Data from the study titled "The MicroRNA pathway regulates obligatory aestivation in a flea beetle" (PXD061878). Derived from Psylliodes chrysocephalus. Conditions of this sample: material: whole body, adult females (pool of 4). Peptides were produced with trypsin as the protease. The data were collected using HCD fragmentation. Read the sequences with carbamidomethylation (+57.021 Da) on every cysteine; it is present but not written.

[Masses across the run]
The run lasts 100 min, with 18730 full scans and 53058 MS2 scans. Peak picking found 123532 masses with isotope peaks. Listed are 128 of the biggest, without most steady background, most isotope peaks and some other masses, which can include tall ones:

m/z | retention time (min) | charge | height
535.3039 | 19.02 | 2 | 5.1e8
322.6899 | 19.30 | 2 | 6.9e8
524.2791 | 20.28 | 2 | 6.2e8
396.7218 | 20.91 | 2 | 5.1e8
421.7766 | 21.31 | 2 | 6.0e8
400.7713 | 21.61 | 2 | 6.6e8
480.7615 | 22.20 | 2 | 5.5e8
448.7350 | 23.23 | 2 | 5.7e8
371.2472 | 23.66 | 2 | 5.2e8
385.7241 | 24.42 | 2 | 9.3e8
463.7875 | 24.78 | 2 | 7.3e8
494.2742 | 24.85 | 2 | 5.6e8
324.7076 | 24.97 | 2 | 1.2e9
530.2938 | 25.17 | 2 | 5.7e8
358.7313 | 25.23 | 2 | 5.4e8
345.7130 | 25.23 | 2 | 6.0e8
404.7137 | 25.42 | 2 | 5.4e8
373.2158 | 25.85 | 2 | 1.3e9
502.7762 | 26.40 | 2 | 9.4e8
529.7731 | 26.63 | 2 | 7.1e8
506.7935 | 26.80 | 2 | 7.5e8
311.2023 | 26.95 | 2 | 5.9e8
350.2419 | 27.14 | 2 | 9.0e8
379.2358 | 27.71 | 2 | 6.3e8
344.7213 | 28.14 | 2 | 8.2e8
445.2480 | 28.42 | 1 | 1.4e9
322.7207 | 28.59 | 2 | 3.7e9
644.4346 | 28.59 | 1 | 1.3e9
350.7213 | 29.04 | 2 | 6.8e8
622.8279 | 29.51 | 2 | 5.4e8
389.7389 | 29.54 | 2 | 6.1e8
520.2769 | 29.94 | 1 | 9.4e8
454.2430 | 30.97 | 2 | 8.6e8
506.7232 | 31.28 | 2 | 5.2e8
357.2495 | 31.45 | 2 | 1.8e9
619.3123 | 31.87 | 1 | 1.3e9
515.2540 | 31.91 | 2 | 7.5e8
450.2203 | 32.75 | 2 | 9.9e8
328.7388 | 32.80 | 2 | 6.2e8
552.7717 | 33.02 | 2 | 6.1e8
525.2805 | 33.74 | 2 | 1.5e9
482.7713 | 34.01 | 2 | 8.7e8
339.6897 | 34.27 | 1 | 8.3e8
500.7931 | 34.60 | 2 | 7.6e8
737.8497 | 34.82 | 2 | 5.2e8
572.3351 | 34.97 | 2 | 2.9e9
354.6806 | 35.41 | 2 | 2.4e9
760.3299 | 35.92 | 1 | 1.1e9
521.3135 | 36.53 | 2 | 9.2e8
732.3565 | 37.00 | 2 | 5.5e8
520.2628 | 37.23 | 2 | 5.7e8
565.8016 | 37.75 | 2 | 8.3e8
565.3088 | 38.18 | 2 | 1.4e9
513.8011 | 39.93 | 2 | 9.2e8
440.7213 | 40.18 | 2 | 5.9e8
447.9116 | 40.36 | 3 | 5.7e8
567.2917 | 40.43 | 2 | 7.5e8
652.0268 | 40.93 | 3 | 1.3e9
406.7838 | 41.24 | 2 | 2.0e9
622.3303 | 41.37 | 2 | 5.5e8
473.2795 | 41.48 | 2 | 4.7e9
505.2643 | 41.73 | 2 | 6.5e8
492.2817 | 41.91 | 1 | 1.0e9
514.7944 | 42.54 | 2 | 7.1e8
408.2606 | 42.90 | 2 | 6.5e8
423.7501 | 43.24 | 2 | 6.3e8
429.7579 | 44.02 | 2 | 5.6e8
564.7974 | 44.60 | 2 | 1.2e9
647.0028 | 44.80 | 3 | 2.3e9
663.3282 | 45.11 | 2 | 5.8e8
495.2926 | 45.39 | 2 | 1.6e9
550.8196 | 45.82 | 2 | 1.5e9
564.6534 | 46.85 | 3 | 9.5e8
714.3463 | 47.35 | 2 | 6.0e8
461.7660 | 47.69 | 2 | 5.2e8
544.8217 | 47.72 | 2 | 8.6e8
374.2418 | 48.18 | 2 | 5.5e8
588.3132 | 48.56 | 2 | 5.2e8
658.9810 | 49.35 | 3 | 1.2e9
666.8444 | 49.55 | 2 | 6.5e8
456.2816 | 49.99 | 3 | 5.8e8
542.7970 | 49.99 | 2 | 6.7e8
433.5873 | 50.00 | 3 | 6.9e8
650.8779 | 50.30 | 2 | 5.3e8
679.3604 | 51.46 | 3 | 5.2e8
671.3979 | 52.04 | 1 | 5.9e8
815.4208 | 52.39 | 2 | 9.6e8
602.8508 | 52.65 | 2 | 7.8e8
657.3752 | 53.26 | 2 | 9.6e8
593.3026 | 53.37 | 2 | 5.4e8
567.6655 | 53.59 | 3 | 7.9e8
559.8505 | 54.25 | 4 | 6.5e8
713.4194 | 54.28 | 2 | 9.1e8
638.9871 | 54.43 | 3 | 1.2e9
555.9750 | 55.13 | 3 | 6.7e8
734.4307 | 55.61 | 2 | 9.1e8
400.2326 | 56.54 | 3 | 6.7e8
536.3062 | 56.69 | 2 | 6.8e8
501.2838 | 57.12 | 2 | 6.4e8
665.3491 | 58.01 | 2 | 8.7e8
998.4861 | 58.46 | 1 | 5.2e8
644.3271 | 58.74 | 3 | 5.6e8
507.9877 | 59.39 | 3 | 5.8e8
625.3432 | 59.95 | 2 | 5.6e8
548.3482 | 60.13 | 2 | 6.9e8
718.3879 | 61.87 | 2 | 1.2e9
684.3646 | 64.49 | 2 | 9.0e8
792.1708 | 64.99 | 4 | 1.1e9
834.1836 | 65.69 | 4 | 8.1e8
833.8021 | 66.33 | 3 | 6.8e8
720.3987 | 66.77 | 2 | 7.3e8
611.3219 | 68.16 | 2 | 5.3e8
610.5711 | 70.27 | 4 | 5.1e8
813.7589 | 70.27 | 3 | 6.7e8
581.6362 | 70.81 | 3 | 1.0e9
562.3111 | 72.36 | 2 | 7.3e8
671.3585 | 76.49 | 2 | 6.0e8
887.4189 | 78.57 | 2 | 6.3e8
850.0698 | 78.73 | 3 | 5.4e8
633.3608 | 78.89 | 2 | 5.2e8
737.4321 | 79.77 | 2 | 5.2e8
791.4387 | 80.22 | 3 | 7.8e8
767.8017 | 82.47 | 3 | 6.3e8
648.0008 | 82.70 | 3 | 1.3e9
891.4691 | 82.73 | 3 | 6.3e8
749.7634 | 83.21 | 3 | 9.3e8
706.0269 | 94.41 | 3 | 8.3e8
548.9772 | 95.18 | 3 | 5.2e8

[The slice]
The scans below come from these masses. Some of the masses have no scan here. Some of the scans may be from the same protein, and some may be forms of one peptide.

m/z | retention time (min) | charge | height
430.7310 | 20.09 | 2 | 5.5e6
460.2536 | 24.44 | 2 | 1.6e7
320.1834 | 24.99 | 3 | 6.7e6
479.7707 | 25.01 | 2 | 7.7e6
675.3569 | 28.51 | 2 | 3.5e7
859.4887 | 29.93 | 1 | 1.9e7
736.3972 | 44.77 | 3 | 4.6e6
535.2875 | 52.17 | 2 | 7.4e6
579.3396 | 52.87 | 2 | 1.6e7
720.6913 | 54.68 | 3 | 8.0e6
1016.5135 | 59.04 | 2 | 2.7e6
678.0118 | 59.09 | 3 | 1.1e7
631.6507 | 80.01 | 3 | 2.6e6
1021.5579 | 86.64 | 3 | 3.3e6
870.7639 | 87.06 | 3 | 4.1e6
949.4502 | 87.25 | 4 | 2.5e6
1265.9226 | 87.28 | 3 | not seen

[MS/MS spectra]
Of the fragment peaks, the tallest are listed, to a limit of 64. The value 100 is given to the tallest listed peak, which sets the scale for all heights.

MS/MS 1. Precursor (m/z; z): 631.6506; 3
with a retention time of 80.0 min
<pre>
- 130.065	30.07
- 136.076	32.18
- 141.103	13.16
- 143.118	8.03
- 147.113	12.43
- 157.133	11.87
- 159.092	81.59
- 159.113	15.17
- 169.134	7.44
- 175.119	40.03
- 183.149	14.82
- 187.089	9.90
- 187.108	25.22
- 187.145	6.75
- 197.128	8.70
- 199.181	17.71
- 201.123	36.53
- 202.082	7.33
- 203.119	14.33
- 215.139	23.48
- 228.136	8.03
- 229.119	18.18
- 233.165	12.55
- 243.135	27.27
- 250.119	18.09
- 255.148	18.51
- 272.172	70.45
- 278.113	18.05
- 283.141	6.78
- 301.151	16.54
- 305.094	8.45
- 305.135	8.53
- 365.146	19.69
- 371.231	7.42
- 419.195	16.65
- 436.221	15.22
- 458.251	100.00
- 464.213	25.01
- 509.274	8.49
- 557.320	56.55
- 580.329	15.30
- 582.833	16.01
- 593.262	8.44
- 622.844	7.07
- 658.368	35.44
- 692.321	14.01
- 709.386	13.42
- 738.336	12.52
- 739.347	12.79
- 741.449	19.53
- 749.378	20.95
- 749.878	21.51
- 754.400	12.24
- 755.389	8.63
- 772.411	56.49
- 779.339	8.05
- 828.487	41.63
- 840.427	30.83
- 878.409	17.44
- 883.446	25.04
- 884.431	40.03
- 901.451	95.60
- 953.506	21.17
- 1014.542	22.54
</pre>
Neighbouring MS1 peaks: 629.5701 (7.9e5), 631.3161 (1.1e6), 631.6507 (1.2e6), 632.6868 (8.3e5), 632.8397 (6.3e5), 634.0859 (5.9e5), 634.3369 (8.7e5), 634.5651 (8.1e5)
Fragment assignments:
175.119	y1
272.172	y2
458.251	y3
557.320	y4
658.368	y5
772.411	y6
901.451	y7
1014.542	y8
187.108	b2
301.151	b3
464.213	b4
692.321	b6
878.409	b7
255.148	y2-NH3
754.400	y6-H2O
755.389	y6-NH3
883.446	y7-H2O
884.431	y7-NH3
283.141	b3-H2O
159.113	a2
436.221	a4
201.123	int. TV
202.082	int. SN
215.139	int. IE-CO
229.119	int. VE
243.135	int. IE
250.119	int. NY-CO
278.113	int. NY
365.146	int. SNY
136.076	immonium Y
159.092	immonium W
Leading candidate: VSNYVEWIENTVWPR isolated at M+1
Confidence in the match: confident
Protein: Serine protease snake-like (PSYICH_LOCUS2599, A0A9P0CD42)

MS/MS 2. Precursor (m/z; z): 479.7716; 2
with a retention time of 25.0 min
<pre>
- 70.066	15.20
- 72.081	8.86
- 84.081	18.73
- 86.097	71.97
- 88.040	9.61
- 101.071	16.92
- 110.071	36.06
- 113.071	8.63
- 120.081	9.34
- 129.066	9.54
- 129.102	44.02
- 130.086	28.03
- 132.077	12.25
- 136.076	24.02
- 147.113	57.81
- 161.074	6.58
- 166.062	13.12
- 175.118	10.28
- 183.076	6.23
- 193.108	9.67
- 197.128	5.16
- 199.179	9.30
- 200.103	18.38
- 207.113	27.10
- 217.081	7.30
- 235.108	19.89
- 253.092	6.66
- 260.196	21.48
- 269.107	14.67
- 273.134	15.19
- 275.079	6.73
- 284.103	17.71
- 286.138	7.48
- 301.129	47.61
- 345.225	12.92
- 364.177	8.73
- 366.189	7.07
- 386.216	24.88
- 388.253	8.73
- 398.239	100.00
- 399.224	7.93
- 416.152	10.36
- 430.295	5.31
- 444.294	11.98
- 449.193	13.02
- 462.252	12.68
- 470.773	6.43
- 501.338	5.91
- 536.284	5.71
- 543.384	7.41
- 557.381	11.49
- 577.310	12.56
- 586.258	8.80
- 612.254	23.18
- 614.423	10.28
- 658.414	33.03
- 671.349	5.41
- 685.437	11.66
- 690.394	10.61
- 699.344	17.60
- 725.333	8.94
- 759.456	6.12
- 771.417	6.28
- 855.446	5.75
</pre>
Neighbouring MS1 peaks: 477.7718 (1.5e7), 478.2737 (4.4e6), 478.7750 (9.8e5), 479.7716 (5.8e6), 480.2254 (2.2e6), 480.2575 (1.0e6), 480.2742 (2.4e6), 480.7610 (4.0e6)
Fragment assignments:
147.113	y1
260.196	y2
430.295	y4
543.384	y5
658.414	y6
398.239	y7++
301.129	b2
416.152	b3
586.258	b5
699.344	b6
129.102	y1-H2O
130.086	y1-NH3
273.134	a2
671.349	a6
253.092	int. HD
286.138	int. DIG
399.224	int. DIGL
84.081	immonium K-NH3
86.097	immonium L/I
88.040	immonium D
110.071	immonium H
136.076	immonium Y
Leading candidate: YHDIGLLK
Confidence in the match: confident
Protein: Serine protease snake-like (PSYICH_LOCUS2599, A0A9P0CD42)

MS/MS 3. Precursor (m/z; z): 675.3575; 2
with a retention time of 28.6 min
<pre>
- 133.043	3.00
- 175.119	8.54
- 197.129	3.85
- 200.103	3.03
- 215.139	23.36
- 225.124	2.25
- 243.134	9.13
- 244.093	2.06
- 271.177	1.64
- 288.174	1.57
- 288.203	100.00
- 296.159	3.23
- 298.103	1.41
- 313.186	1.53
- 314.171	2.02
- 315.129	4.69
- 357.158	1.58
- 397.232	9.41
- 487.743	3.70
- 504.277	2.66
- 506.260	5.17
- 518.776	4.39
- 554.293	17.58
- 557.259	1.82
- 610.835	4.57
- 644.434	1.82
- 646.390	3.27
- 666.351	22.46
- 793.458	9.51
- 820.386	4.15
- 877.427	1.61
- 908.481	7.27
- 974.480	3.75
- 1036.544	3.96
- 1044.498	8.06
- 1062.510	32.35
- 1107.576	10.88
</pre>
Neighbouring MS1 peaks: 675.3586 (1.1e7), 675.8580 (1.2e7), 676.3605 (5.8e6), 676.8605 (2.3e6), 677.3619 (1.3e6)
Fragment assignments: none made
Leading candidate: none found

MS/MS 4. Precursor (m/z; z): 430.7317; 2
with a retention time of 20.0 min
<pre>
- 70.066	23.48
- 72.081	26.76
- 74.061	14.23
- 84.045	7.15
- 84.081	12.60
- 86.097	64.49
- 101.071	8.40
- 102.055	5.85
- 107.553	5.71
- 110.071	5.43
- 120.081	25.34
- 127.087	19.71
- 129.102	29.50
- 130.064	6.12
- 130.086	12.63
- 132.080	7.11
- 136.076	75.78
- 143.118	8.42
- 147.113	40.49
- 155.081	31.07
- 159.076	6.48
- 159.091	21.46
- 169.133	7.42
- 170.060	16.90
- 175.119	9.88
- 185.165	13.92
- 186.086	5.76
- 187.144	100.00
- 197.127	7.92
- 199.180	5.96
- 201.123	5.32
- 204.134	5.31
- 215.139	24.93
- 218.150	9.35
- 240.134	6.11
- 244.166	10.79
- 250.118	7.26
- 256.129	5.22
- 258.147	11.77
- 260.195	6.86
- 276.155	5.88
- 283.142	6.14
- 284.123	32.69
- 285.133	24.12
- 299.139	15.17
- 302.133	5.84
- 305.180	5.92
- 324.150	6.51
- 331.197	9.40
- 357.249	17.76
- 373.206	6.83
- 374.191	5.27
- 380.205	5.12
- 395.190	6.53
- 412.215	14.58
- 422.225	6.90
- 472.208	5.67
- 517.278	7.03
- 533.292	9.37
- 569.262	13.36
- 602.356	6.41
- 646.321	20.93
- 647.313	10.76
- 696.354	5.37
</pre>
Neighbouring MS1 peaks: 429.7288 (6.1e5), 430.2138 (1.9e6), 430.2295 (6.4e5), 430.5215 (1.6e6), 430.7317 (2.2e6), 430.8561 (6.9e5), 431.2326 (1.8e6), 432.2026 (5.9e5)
Fragment assignments:
147.113	y1
260.195	y2
357.249	y3
517.278	y4
646.321	y5
380.205	y6++
215.139	b2
129.102	y1-H2O
130.086	y1-NH3
197.127	b2-H2O
74.061	a1
187.144	a2
70.066	immonium P
84.045	immonium E-H2O
84.081	immonium K-NH3
86.097	immonium L/I
102.055	immonium E
Leading candidate: TLECPIK
Confidence in the match: confident
Protein: Serine protease snake-like (PSYICH_LOCUS2599, A0A9P0CD42)

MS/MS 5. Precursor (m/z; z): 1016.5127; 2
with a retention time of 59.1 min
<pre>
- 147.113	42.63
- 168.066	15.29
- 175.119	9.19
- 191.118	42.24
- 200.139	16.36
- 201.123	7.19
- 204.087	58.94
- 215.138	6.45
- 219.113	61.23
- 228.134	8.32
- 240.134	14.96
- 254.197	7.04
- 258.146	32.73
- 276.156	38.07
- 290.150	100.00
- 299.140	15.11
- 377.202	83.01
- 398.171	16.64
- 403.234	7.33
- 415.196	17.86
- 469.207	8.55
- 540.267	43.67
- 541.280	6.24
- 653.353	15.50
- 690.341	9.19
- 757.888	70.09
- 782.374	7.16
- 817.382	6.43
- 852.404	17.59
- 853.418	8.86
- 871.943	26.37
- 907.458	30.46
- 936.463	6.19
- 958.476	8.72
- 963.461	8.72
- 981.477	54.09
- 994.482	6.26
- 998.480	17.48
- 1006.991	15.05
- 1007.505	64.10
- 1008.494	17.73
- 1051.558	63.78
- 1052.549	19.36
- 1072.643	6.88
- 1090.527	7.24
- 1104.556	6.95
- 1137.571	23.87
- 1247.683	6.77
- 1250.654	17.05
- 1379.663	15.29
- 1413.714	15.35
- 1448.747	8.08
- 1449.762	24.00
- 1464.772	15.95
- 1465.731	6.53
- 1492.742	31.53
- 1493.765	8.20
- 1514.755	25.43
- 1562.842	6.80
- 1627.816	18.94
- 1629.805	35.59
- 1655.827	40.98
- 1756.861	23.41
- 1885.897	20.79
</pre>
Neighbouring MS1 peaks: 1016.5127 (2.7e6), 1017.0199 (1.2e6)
Fragment assignments:
147.113	y1
276.156	y2
377.202	y3
540.267	y4
653.353	y5
981.477	y8
1137.571	y9
1250.654	y10
1413.714	y11
1514.755	y12
757.888	y12++
1629.805	y13
871.943	y14++
907.458	y15++
219.113	b2
290.150	b3
403.234	b4
782.374	b7
1051.558	b9
1379.663	b12
690.341	b12++
1492.742	b13
1655.827	b14
1756.861	b15
1885.897	b16
258.146	y2-H2O
963.461	y8-H2O
191.118	a2
1464.772	a13
1007.505	parent-H2O++
Leading candidate: AFALDTYLRPACLYTEK
Confidence in the match: confident
Protein: Serine protease snake-like (PSYICH_LOCUS2599, A0A9P0CD42)

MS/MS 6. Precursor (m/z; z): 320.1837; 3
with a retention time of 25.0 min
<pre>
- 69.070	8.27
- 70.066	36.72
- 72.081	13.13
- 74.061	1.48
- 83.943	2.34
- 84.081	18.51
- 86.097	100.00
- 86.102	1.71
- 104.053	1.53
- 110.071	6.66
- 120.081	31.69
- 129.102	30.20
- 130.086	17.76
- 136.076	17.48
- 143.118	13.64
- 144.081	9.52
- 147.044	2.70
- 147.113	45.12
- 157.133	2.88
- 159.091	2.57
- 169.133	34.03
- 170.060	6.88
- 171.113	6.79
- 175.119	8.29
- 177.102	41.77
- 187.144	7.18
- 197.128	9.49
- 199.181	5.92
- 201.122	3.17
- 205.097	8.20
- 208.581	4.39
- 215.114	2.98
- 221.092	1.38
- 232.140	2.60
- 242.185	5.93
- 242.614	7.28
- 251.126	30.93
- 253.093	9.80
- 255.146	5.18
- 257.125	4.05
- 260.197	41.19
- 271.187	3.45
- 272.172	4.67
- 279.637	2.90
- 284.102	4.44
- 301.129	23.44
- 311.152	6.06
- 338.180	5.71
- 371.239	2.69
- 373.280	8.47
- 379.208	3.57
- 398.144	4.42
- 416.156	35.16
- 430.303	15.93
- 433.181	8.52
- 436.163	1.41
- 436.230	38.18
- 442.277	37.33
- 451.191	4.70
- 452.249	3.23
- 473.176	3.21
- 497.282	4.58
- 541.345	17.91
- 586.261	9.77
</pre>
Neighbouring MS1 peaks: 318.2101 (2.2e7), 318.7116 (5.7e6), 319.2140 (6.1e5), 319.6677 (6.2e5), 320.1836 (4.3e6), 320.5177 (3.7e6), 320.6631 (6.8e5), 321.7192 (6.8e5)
Same neutral mass as scan 2, at another charge and at about the same time. Recurring here: scan 2's b2, b3, b5, y1, y2 and y4.
Fragment assignments:
147.113	y1
74.061	y1++
260.197	y2
373.280	y3
187.144	y3++
430.303	y4
301.129	b2
416.156	b3
208.581	b3++
586.261	b5
129.102	y1-H2O
130.086	y1-NH3
242.185	y2-H2O
398.144	b3-H2O
84.081	immonium K-NH3
86.097	immonium L/I
110.071	immonium H
136.076	immonium Y
Leading candidate: YHDIGLLK
Confidence in the match: confident
Protein: Serine protease snake-like (PSYICH_LOCUS2599, A0A9P0CD42)

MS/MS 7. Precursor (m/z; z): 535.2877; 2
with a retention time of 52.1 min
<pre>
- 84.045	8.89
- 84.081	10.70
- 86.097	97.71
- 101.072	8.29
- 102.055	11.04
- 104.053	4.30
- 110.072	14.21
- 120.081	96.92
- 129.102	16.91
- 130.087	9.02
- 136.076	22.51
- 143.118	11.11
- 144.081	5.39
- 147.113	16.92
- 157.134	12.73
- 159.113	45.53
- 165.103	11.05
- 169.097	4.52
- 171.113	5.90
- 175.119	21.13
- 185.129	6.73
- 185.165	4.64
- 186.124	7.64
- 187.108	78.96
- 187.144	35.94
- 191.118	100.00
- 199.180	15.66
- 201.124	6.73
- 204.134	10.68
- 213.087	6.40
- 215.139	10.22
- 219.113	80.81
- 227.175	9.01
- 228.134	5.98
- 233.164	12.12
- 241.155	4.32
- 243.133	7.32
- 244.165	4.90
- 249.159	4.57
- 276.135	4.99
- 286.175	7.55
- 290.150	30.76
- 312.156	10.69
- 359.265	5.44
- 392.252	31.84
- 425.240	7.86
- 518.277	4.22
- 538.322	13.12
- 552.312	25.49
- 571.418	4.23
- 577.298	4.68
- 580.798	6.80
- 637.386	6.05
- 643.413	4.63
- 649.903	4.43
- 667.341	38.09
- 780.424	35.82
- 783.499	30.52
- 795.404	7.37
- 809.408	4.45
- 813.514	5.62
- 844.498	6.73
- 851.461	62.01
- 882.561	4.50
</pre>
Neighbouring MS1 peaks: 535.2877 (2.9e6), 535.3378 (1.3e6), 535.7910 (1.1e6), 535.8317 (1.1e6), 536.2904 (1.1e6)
Compared with scan 5, this peptide measures about 962.45 Da lighter. The peaks in common include that scan's b2 and b3. Moved by the same mass: scan 5's y9 to 175.119 (y1 here), y12 to 552.312 (y4 here), y13 to 667.341 (y5 here).
Fragment assignments:
175.119	y1
552.312	y4
667.341	y5
780.424	y6
851.461	y7
219.113	b2
290.150	b3
191.118	a2
157.134	int. AL-CO
185.129	int. AL
86.097	immonium L/I
120.081	immonium F
136.076	immonium Y
Leading candidate: AFALDTYLR
Confidence in the match: confident
Protein: Serine protease snake-like (PSYICH_LOCUS2599, A0A9P0CD42)

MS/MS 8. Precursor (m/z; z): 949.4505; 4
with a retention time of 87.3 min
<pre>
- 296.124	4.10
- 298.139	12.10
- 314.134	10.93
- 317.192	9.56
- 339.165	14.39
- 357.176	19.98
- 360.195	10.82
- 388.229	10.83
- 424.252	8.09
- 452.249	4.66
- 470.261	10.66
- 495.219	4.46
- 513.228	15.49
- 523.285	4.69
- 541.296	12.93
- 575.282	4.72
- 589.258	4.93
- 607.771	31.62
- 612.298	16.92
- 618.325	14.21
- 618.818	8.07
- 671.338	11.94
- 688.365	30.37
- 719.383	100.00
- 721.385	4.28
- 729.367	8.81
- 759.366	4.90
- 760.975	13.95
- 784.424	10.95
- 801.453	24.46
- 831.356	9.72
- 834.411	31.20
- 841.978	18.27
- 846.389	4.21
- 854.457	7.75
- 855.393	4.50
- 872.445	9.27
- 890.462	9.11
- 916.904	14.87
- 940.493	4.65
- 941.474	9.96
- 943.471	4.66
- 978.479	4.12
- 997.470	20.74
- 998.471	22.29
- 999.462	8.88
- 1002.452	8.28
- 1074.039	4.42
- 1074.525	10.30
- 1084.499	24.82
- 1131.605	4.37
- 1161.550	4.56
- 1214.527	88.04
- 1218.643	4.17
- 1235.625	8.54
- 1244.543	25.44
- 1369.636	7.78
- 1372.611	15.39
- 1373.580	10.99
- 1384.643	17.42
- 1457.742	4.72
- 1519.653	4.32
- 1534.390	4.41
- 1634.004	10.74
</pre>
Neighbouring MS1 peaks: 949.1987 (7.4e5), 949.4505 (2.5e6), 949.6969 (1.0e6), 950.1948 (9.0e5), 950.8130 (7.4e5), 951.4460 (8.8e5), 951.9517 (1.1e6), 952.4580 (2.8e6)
Fragment assignments:
317.192	y3
388.229	y4
719.383	y7
360.195	y7++
834.411	y8
997.470	y9
1084.499	y10
1244.543	y11
1519.653	y13
916.904	y16++
357.176	b3
470.261	b4
541.296	b5
688.365	b6
801.453	b7
339.165	b3-H2O
452.249	b4-H2O
523.285	b5-H2O
671.338	b6-NH3
784.424	b7-NH3
296.124	int. PDT-H2O
298.139	int. PAE
314.134	int. PDT
513.228	int. PAESQ
589.258	int. PDTFQ
612.298	int. PAESQV
998.471	y9 M+1
Leading candidate: EINIAFIPAESQVFSLDSPDTFQCSYDPSFAAAR isolated at M+1
Confidence in the match: fairly confident
Protein: Protein ROP (PSYICH_LOCUS11462, A0A9P0GIJ9)

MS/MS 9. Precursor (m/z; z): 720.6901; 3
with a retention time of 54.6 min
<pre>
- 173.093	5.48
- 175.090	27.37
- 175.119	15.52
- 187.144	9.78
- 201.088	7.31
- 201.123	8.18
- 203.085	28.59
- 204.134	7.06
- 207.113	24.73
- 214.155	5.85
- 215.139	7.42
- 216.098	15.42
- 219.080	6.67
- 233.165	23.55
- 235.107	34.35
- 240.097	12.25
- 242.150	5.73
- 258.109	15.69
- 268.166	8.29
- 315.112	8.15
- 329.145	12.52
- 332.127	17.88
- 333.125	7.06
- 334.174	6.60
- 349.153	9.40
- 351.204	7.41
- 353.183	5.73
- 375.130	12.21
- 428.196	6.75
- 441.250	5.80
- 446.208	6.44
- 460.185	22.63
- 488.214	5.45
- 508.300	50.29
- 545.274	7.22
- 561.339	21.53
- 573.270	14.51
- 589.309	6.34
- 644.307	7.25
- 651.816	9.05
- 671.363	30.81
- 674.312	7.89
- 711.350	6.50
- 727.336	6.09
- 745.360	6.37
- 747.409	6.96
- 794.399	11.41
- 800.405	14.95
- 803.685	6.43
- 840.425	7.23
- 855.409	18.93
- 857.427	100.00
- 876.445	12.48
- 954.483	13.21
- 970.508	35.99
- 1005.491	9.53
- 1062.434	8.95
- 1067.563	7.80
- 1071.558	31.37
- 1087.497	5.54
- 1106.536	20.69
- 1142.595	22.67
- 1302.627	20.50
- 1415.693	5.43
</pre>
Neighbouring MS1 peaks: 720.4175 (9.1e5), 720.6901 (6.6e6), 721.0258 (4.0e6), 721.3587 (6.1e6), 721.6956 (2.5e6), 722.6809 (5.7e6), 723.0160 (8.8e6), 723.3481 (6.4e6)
Fragment assignments:
175.119	y1
508.300	y4
671.363	y5
800.405	y6
857.427	y7
970.508	y8
1071.558	y9
1142.595	y10
1302.627	y11
651.816	y11++
794.399	y14++
203.085	b2
332.127	b3
460.185	b4
573.270	b5
644.307	b6
745.360	b7
840.425	b8-H2O
175.090	a2
545.274	a5
173.093	int. AT
187.144	int. TL-CO
201.088	int. AE
214.155	int. QI-CO
215.139	int. TL
240.097	int. EQ-H2O
242.150	int. QI
258.109	int. EQ
315.112	int. CAT-H2O
329.145	int. AEQ
333.125	int. CAT
446.208	int. ATLC
Leading candidate: MAEQIATLCATLGEYPHVR
Confidence in the match: confident
Protein: Protein ROP (PSYICH_LOCUS11462, A0A9P0GIJ9)

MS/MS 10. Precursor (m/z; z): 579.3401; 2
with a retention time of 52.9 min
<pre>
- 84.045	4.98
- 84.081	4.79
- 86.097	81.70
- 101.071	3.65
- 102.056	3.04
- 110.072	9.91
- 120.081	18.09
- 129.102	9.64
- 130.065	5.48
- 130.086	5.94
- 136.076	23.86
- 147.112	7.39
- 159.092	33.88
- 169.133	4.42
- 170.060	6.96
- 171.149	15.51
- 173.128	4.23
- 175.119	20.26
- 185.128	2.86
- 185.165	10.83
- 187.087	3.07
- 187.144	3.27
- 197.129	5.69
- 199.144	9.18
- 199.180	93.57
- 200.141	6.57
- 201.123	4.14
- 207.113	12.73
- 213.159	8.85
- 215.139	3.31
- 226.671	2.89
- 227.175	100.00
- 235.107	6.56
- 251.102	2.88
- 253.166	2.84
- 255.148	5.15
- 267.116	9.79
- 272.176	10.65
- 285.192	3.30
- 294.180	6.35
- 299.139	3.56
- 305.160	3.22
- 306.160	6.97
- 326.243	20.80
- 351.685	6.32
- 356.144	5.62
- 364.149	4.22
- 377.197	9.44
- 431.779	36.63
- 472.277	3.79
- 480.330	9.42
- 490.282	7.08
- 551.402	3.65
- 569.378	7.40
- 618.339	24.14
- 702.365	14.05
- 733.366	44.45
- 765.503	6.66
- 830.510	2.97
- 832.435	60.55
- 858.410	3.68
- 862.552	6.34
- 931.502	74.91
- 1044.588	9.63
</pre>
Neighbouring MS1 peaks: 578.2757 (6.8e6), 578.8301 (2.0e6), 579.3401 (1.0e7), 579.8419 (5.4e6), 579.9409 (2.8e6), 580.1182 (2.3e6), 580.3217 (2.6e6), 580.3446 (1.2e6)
Fragment assignments:
175.119	y1
306.160	y2
377.197	y3
490.282	y4
618.339	y5
733.366	y6
832.435	y7
931.502	y8
1044.588	y9
227.175	b2
326.243	b3
199.180	a2
171.149	int. VV-CO
185.128	int. LA
185.165	int. LV-CO
199.144	int. VV
213.159	int. LV
84.045	immonium Q-NH3
86.097	immonium L/I
101.071	immonium Q
Leading candidate: ILVVDQLAMR
Confidence in the match: confident
Protein: Protein ROP (PSYICH_LOCUS11462, A0A9P0GIJ9)

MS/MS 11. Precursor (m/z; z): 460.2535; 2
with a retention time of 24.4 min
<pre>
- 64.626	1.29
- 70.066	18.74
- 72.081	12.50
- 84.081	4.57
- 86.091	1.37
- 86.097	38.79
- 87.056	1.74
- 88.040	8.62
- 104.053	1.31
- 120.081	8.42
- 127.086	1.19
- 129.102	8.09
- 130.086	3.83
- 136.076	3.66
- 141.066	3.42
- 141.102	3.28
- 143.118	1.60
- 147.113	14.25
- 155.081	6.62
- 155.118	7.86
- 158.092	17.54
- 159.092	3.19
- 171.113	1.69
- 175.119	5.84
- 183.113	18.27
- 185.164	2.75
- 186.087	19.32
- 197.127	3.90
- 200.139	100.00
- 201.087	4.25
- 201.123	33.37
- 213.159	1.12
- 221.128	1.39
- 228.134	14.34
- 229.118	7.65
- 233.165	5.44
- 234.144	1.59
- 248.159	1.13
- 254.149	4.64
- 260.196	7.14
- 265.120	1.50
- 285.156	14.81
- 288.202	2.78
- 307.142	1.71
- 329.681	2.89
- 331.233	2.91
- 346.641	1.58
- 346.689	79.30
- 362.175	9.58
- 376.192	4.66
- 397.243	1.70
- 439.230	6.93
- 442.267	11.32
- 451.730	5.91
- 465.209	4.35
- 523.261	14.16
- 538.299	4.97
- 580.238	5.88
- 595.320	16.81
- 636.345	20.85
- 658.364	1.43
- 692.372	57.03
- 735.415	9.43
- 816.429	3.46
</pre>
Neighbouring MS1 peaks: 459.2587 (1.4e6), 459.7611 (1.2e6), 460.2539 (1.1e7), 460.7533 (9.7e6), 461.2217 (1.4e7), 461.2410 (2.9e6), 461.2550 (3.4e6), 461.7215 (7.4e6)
Fragment assignments:
175.119	y1
439.230	y3
538.299	y4
595.320	y5
692.372	y6
346.689	y6++
228.134	b2
158.092	y1-NH3
87.056	a1
200.139	a2
127.086	int. PG-CO
155.081	int. PG
254.149	int. PGV
265.120	int. YT
70.066	immonium P
72.081	immonium V
86.097	immonium L/I
136.076	immonium Y
Leading candidate: NLPGVYTR
Confidence in the match: fairly confident
Protein: Serine protease snake-like (PSYICH_LOCUS2599, A0A9P0CD42)

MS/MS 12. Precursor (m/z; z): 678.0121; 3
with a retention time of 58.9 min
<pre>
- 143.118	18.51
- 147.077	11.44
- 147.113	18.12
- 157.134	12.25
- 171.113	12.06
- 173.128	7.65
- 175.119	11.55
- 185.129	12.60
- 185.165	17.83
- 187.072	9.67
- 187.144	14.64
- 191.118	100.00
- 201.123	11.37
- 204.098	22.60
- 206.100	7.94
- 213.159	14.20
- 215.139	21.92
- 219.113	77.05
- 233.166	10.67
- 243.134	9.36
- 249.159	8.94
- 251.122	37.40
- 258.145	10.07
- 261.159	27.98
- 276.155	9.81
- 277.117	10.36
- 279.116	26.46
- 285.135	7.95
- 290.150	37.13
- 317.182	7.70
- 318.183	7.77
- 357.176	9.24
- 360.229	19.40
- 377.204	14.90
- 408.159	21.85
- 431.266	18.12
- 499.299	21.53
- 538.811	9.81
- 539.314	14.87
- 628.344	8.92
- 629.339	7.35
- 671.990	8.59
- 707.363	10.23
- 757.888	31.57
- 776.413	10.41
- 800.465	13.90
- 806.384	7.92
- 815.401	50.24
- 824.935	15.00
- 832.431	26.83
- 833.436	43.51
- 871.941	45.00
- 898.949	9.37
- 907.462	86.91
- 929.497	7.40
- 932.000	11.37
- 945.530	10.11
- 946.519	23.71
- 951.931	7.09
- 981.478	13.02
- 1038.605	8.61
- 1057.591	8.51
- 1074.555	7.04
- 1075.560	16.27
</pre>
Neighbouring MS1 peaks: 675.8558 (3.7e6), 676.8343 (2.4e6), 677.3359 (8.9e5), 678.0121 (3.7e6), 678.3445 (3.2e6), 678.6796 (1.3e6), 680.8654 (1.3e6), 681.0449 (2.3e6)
The same neutral mass as scan 5, at another charge and at about the same time. Shared peaks include that scan's b3, y1, y2, y3, y8, y12++, y14++ and y15++.
Fragment assignments:
147.113	y1
276.155	y2
377.204	y3
981.478	y8
707.363	y11++
757.888	y12++
815.401	y13++
871.941	y14++
907.462	y15++
219.113	b2
290.150	b3
258.145	y2-H2O
898.949	y15-NH3++
191.118	a2
157.134	int. AL-CO
185.129	int. AL
Leading candidate: AFALDTYLRPACLYTEK
Confidence in the match: confident
Protein: Serine protease snake-like (PSYICH_LOCUS2599, A0A9P0CD42)

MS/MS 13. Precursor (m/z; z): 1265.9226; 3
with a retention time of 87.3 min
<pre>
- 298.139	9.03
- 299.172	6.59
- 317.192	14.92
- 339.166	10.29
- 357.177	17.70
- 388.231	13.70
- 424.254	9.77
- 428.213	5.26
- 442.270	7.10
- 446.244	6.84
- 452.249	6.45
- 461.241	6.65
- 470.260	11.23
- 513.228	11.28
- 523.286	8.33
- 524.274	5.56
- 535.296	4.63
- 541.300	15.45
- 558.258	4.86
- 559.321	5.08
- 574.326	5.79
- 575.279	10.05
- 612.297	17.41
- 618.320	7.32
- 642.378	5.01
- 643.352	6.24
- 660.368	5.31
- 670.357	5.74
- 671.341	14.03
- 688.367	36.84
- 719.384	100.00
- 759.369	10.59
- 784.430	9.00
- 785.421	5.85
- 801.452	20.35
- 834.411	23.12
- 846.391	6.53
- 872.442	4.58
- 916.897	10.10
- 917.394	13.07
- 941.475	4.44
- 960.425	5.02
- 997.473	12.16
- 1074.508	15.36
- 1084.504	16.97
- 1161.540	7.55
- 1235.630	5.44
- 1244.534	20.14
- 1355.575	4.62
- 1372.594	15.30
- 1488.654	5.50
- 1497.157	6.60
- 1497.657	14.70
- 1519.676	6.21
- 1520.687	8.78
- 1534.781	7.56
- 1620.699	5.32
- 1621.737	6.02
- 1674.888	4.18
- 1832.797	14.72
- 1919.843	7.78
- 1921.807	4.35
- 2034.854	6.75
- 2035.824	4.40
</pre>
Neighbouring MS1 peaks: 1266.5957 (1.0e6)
Fragment assignments:
317.192	y3
388.231	y4
535.296	y5
719.384	y7
834.411	y8
997.473	y9
1084.504	y10
1244.534	y11
1372.594	y12
1519.676	y13
1620.699	y14
1832.797	y16
916.897	y16++
1919.843	y17
960.425	y17++
2034.854	y18
1497.657	y27++
357.177	b3
470.260	b4
541.300	b5
688.367	b6
801.452	b7
1355.575	y12-NH3
1488.654	y27-H2O++
339.166	b3-H2O
452.249	b4-H2O
523.286	b5-H2O
524.274	b5-NH3
670.357	b6-H2O
671.341	b6-NH3
784.430	b7-NH3
660.368	a6
298.139	int. PAE
299.172	int. NIA
917.394	y16++ M+1
1520.687	y13 M+1
Leading candidate: EINIAFIPAESQ[+0.9840]VFSLDSPDTFQCSYDPSFAAAR isolated at M+1
Confidence in the match: leaning
Next best: EINIAFIPAESQVFSLDSPDTFQCSYDPSFAAAR isolated at M+2 [doubtful]
The 1 Da shift has two readings: isotope or deamidation.
Protein: Protein ROP (PSYICH_LOCUS11462, A0A9P0GIJ9)

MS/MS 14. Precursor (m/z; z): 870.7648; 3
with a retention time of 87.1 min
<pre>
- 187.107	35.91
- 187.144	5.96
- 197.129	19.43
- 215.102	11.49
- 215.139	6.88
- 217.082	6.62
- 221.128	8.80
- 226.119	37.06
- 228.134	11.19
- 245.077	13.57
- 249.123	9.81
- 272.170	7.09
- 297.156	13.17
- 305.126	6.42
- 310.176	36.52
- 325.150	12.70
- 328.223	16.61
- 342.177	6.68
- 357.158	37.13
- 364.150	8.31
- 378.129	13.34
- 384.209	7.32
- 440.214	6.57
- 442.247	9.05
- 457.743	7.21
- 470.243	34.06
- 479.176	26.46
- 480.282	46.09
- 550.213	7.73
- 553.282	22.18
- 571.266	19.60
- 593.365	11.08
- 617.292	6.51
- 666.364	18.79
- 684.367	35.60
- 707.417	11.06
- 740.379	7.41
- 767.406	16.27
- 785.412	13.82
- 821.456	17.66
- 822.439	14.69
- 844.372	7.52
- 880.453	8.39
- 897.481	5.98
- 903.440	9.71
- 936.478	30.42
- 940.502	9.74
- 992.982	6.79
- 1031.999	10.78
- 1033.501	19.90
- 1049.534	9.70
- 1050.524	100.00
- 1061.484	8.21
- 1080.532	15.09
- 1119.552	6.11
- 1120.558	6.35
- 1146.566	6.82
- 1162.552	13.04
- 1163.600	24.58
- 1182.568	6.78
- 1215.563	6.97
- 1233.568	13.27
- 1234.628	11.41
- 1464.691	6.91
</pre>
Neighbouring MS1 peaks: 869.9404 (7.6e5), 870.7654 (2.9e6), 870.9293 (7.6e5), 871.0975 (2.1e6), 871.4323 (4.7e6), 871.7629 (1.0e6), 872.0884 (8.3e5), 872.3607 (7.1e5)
Fragment assignments: none made
Leading candidate: not identified

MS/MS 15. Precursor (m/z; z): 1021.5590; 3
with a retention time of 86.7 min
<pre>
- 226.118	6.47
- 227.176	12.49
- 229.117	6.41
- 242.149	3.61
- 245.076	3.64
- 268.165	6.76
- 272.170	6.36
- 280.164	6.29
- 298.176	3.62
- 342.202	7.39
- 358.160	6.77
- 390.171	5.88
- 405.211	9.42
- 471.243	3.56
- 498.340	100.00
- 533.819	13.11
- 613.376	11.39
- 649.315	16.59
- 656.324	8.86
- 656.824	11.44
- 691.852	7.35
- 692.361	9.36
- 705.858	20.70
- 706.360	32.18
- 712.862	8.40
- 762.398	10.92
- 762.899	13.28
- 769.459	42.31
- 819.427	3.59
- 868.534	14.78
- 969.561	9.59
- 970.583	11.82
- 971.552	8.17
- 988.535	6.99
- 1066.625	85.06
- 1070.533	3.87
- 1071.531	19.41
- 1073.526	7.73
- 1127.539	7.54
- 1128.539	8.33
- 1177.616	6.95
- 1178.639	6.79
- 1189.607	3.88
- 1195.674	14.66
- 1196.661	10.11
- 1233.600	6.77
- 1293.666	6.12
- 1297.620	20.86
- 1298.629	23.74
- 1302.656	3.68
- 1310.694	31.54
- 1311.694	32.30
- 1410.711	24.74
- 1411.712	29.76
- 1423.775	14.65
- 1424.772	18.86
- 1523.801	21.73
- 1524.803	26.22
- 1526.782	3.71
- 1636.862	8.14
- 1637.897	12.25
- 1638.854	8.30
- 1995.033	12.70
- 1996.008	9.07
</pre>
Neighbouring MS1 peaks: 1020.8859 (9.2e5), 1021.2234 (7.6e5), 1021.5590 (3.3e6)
Fragment assignments: none made
Leading candidate: unassigned

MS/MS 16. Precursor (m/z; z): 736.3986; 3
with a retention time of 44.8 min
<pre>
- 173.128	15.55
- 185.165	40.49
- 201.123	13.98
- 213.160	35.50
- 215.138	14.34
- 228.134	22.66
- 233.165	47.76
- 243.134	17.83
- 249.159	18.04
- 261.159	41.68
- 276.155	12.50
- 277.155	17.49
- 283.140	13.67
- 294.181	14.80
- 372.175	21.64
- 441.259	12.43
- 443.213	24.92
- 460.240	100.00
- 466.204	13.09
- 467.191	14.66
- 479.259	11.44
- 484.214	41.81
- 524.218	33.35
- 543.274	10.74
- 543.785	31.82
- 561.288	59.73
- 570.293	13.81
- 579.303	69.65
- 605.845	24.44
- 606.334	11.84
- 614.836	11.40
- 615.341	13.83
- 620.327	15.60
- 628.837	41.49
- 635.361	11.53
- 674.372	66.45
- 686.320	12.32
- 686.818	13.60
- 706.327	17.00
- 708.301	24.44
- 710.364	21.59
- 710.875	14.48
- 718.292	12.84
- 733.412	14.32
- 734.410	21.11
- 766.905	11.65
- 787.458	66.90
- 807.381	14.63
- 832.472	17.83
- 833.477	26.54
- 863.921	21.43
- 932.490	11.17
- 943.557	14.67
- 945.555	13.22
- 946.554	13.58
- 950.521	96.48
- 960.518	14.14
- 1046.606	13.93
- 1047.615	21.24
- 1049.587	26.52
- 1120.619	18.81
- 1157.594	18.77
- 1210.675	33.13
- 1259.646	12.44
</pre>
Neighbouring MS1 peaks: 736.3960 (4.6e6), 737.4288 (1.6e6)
Fragment assignments:
276.155	y2
460.240	y4
561.288	y5
674.372	y6
787.458	y7
950.521	y8
1049.587	y9
1120.619	y10
479.259	b8++
543.785	b9++
1157.594	b10
579.303	b10++
628.837	b11++
710.364	b12++
766.905	b13++
443.213	y4-NH3
543.274	y5-H2O
570.293	b10-H2O++
620.327	b11-NH3++
215.138	int. LT
249.159	int. YL-CO
277.155	int. YL
Leading candidate: KREPLTTMEAVYLITPSEK isolated at M+1
Confidence in the match: confident
Protein: Protein ROP (PSYICH_LOCUS11462, A0A9P0GIJ9)

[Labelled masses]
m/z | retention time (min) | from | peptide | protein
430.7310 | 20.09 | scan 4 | TLECPIK | Serine protease snake-like (A0A9P0CD42)
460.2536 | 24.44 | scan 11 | NLPGVYTR | Serine protease snake-like (A0A9P0CD42)
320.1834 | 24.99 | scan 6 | YHDIGLLK | Serine protease snake-like (A0A9P0CD42)
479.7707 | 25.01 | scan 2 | YHDIGLLK | Serine protease snake-like (A0A9P0CD42)
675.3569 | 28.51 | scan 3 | unknown | -
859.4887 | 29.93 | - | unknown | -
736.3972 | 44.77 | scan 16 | KREPLTTMEAVYLITPSEK isolated at M+1 | Protein ROP (A0A9P0GIJ9)
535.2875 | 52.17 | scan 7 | AFALDTYLR | Serine protease snake-like (A0A9P0CD42)
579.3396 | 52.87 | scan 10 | ILVVDQLAMR | Protein ROP (A0A9P0GIJ9)
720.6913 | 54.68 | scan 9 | MAEQIATLCATLGEYPHVR | Protein ROP (A0A9P0GIJ9)
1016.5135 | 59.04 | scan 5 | AFALDTYLRPACLYTEK | Serine protease snake-like (A0A9P0CD42)
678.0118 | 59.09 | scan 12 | AFALDTYLRPACLYTEK | Serine protease snake-like (A0A9P0CD42)
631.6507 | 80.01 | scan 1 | VSNYVEWIENTVWPR isolated at M+1 | Serine protease snake-like (A0A9P0CD42)
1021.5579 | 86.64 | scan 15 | unknown | -
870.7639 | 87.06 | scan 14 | unknown | -
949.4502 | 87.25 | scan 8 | EINIAFIPAESQVFSLDSPDTFQCSYDPSFAAAR isolated at M+1 | Protein ROP (A0A9P0GIJ9)
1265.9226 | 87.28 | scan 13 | EINIAFIPAESQ[+0.9840]VFSLDSPDTFQCSYDPSFAAAR isolated at M+1 (uncertain) | Protein ROP (A0A9P0GIJ9)

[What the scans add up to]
- Scans 1, 2, 4, 5, 6, 7, 11 and 12: 6 peptides of Serine protease snake-like (PSYICH_LOCUS2599, A0A9P0CD42). These scans cover residues 147-153, 247-254, 258-274 and 388-410 of its 410 residues.
- Scans 8, 9, 10, 13 and 16: 4 peptides of Protein ROP (PSYICH_LOCUS11462, A0A9P0GIJ9). These scans cover residues 39-48, 73-91, 140-173 and 180-198 of its 593 residues.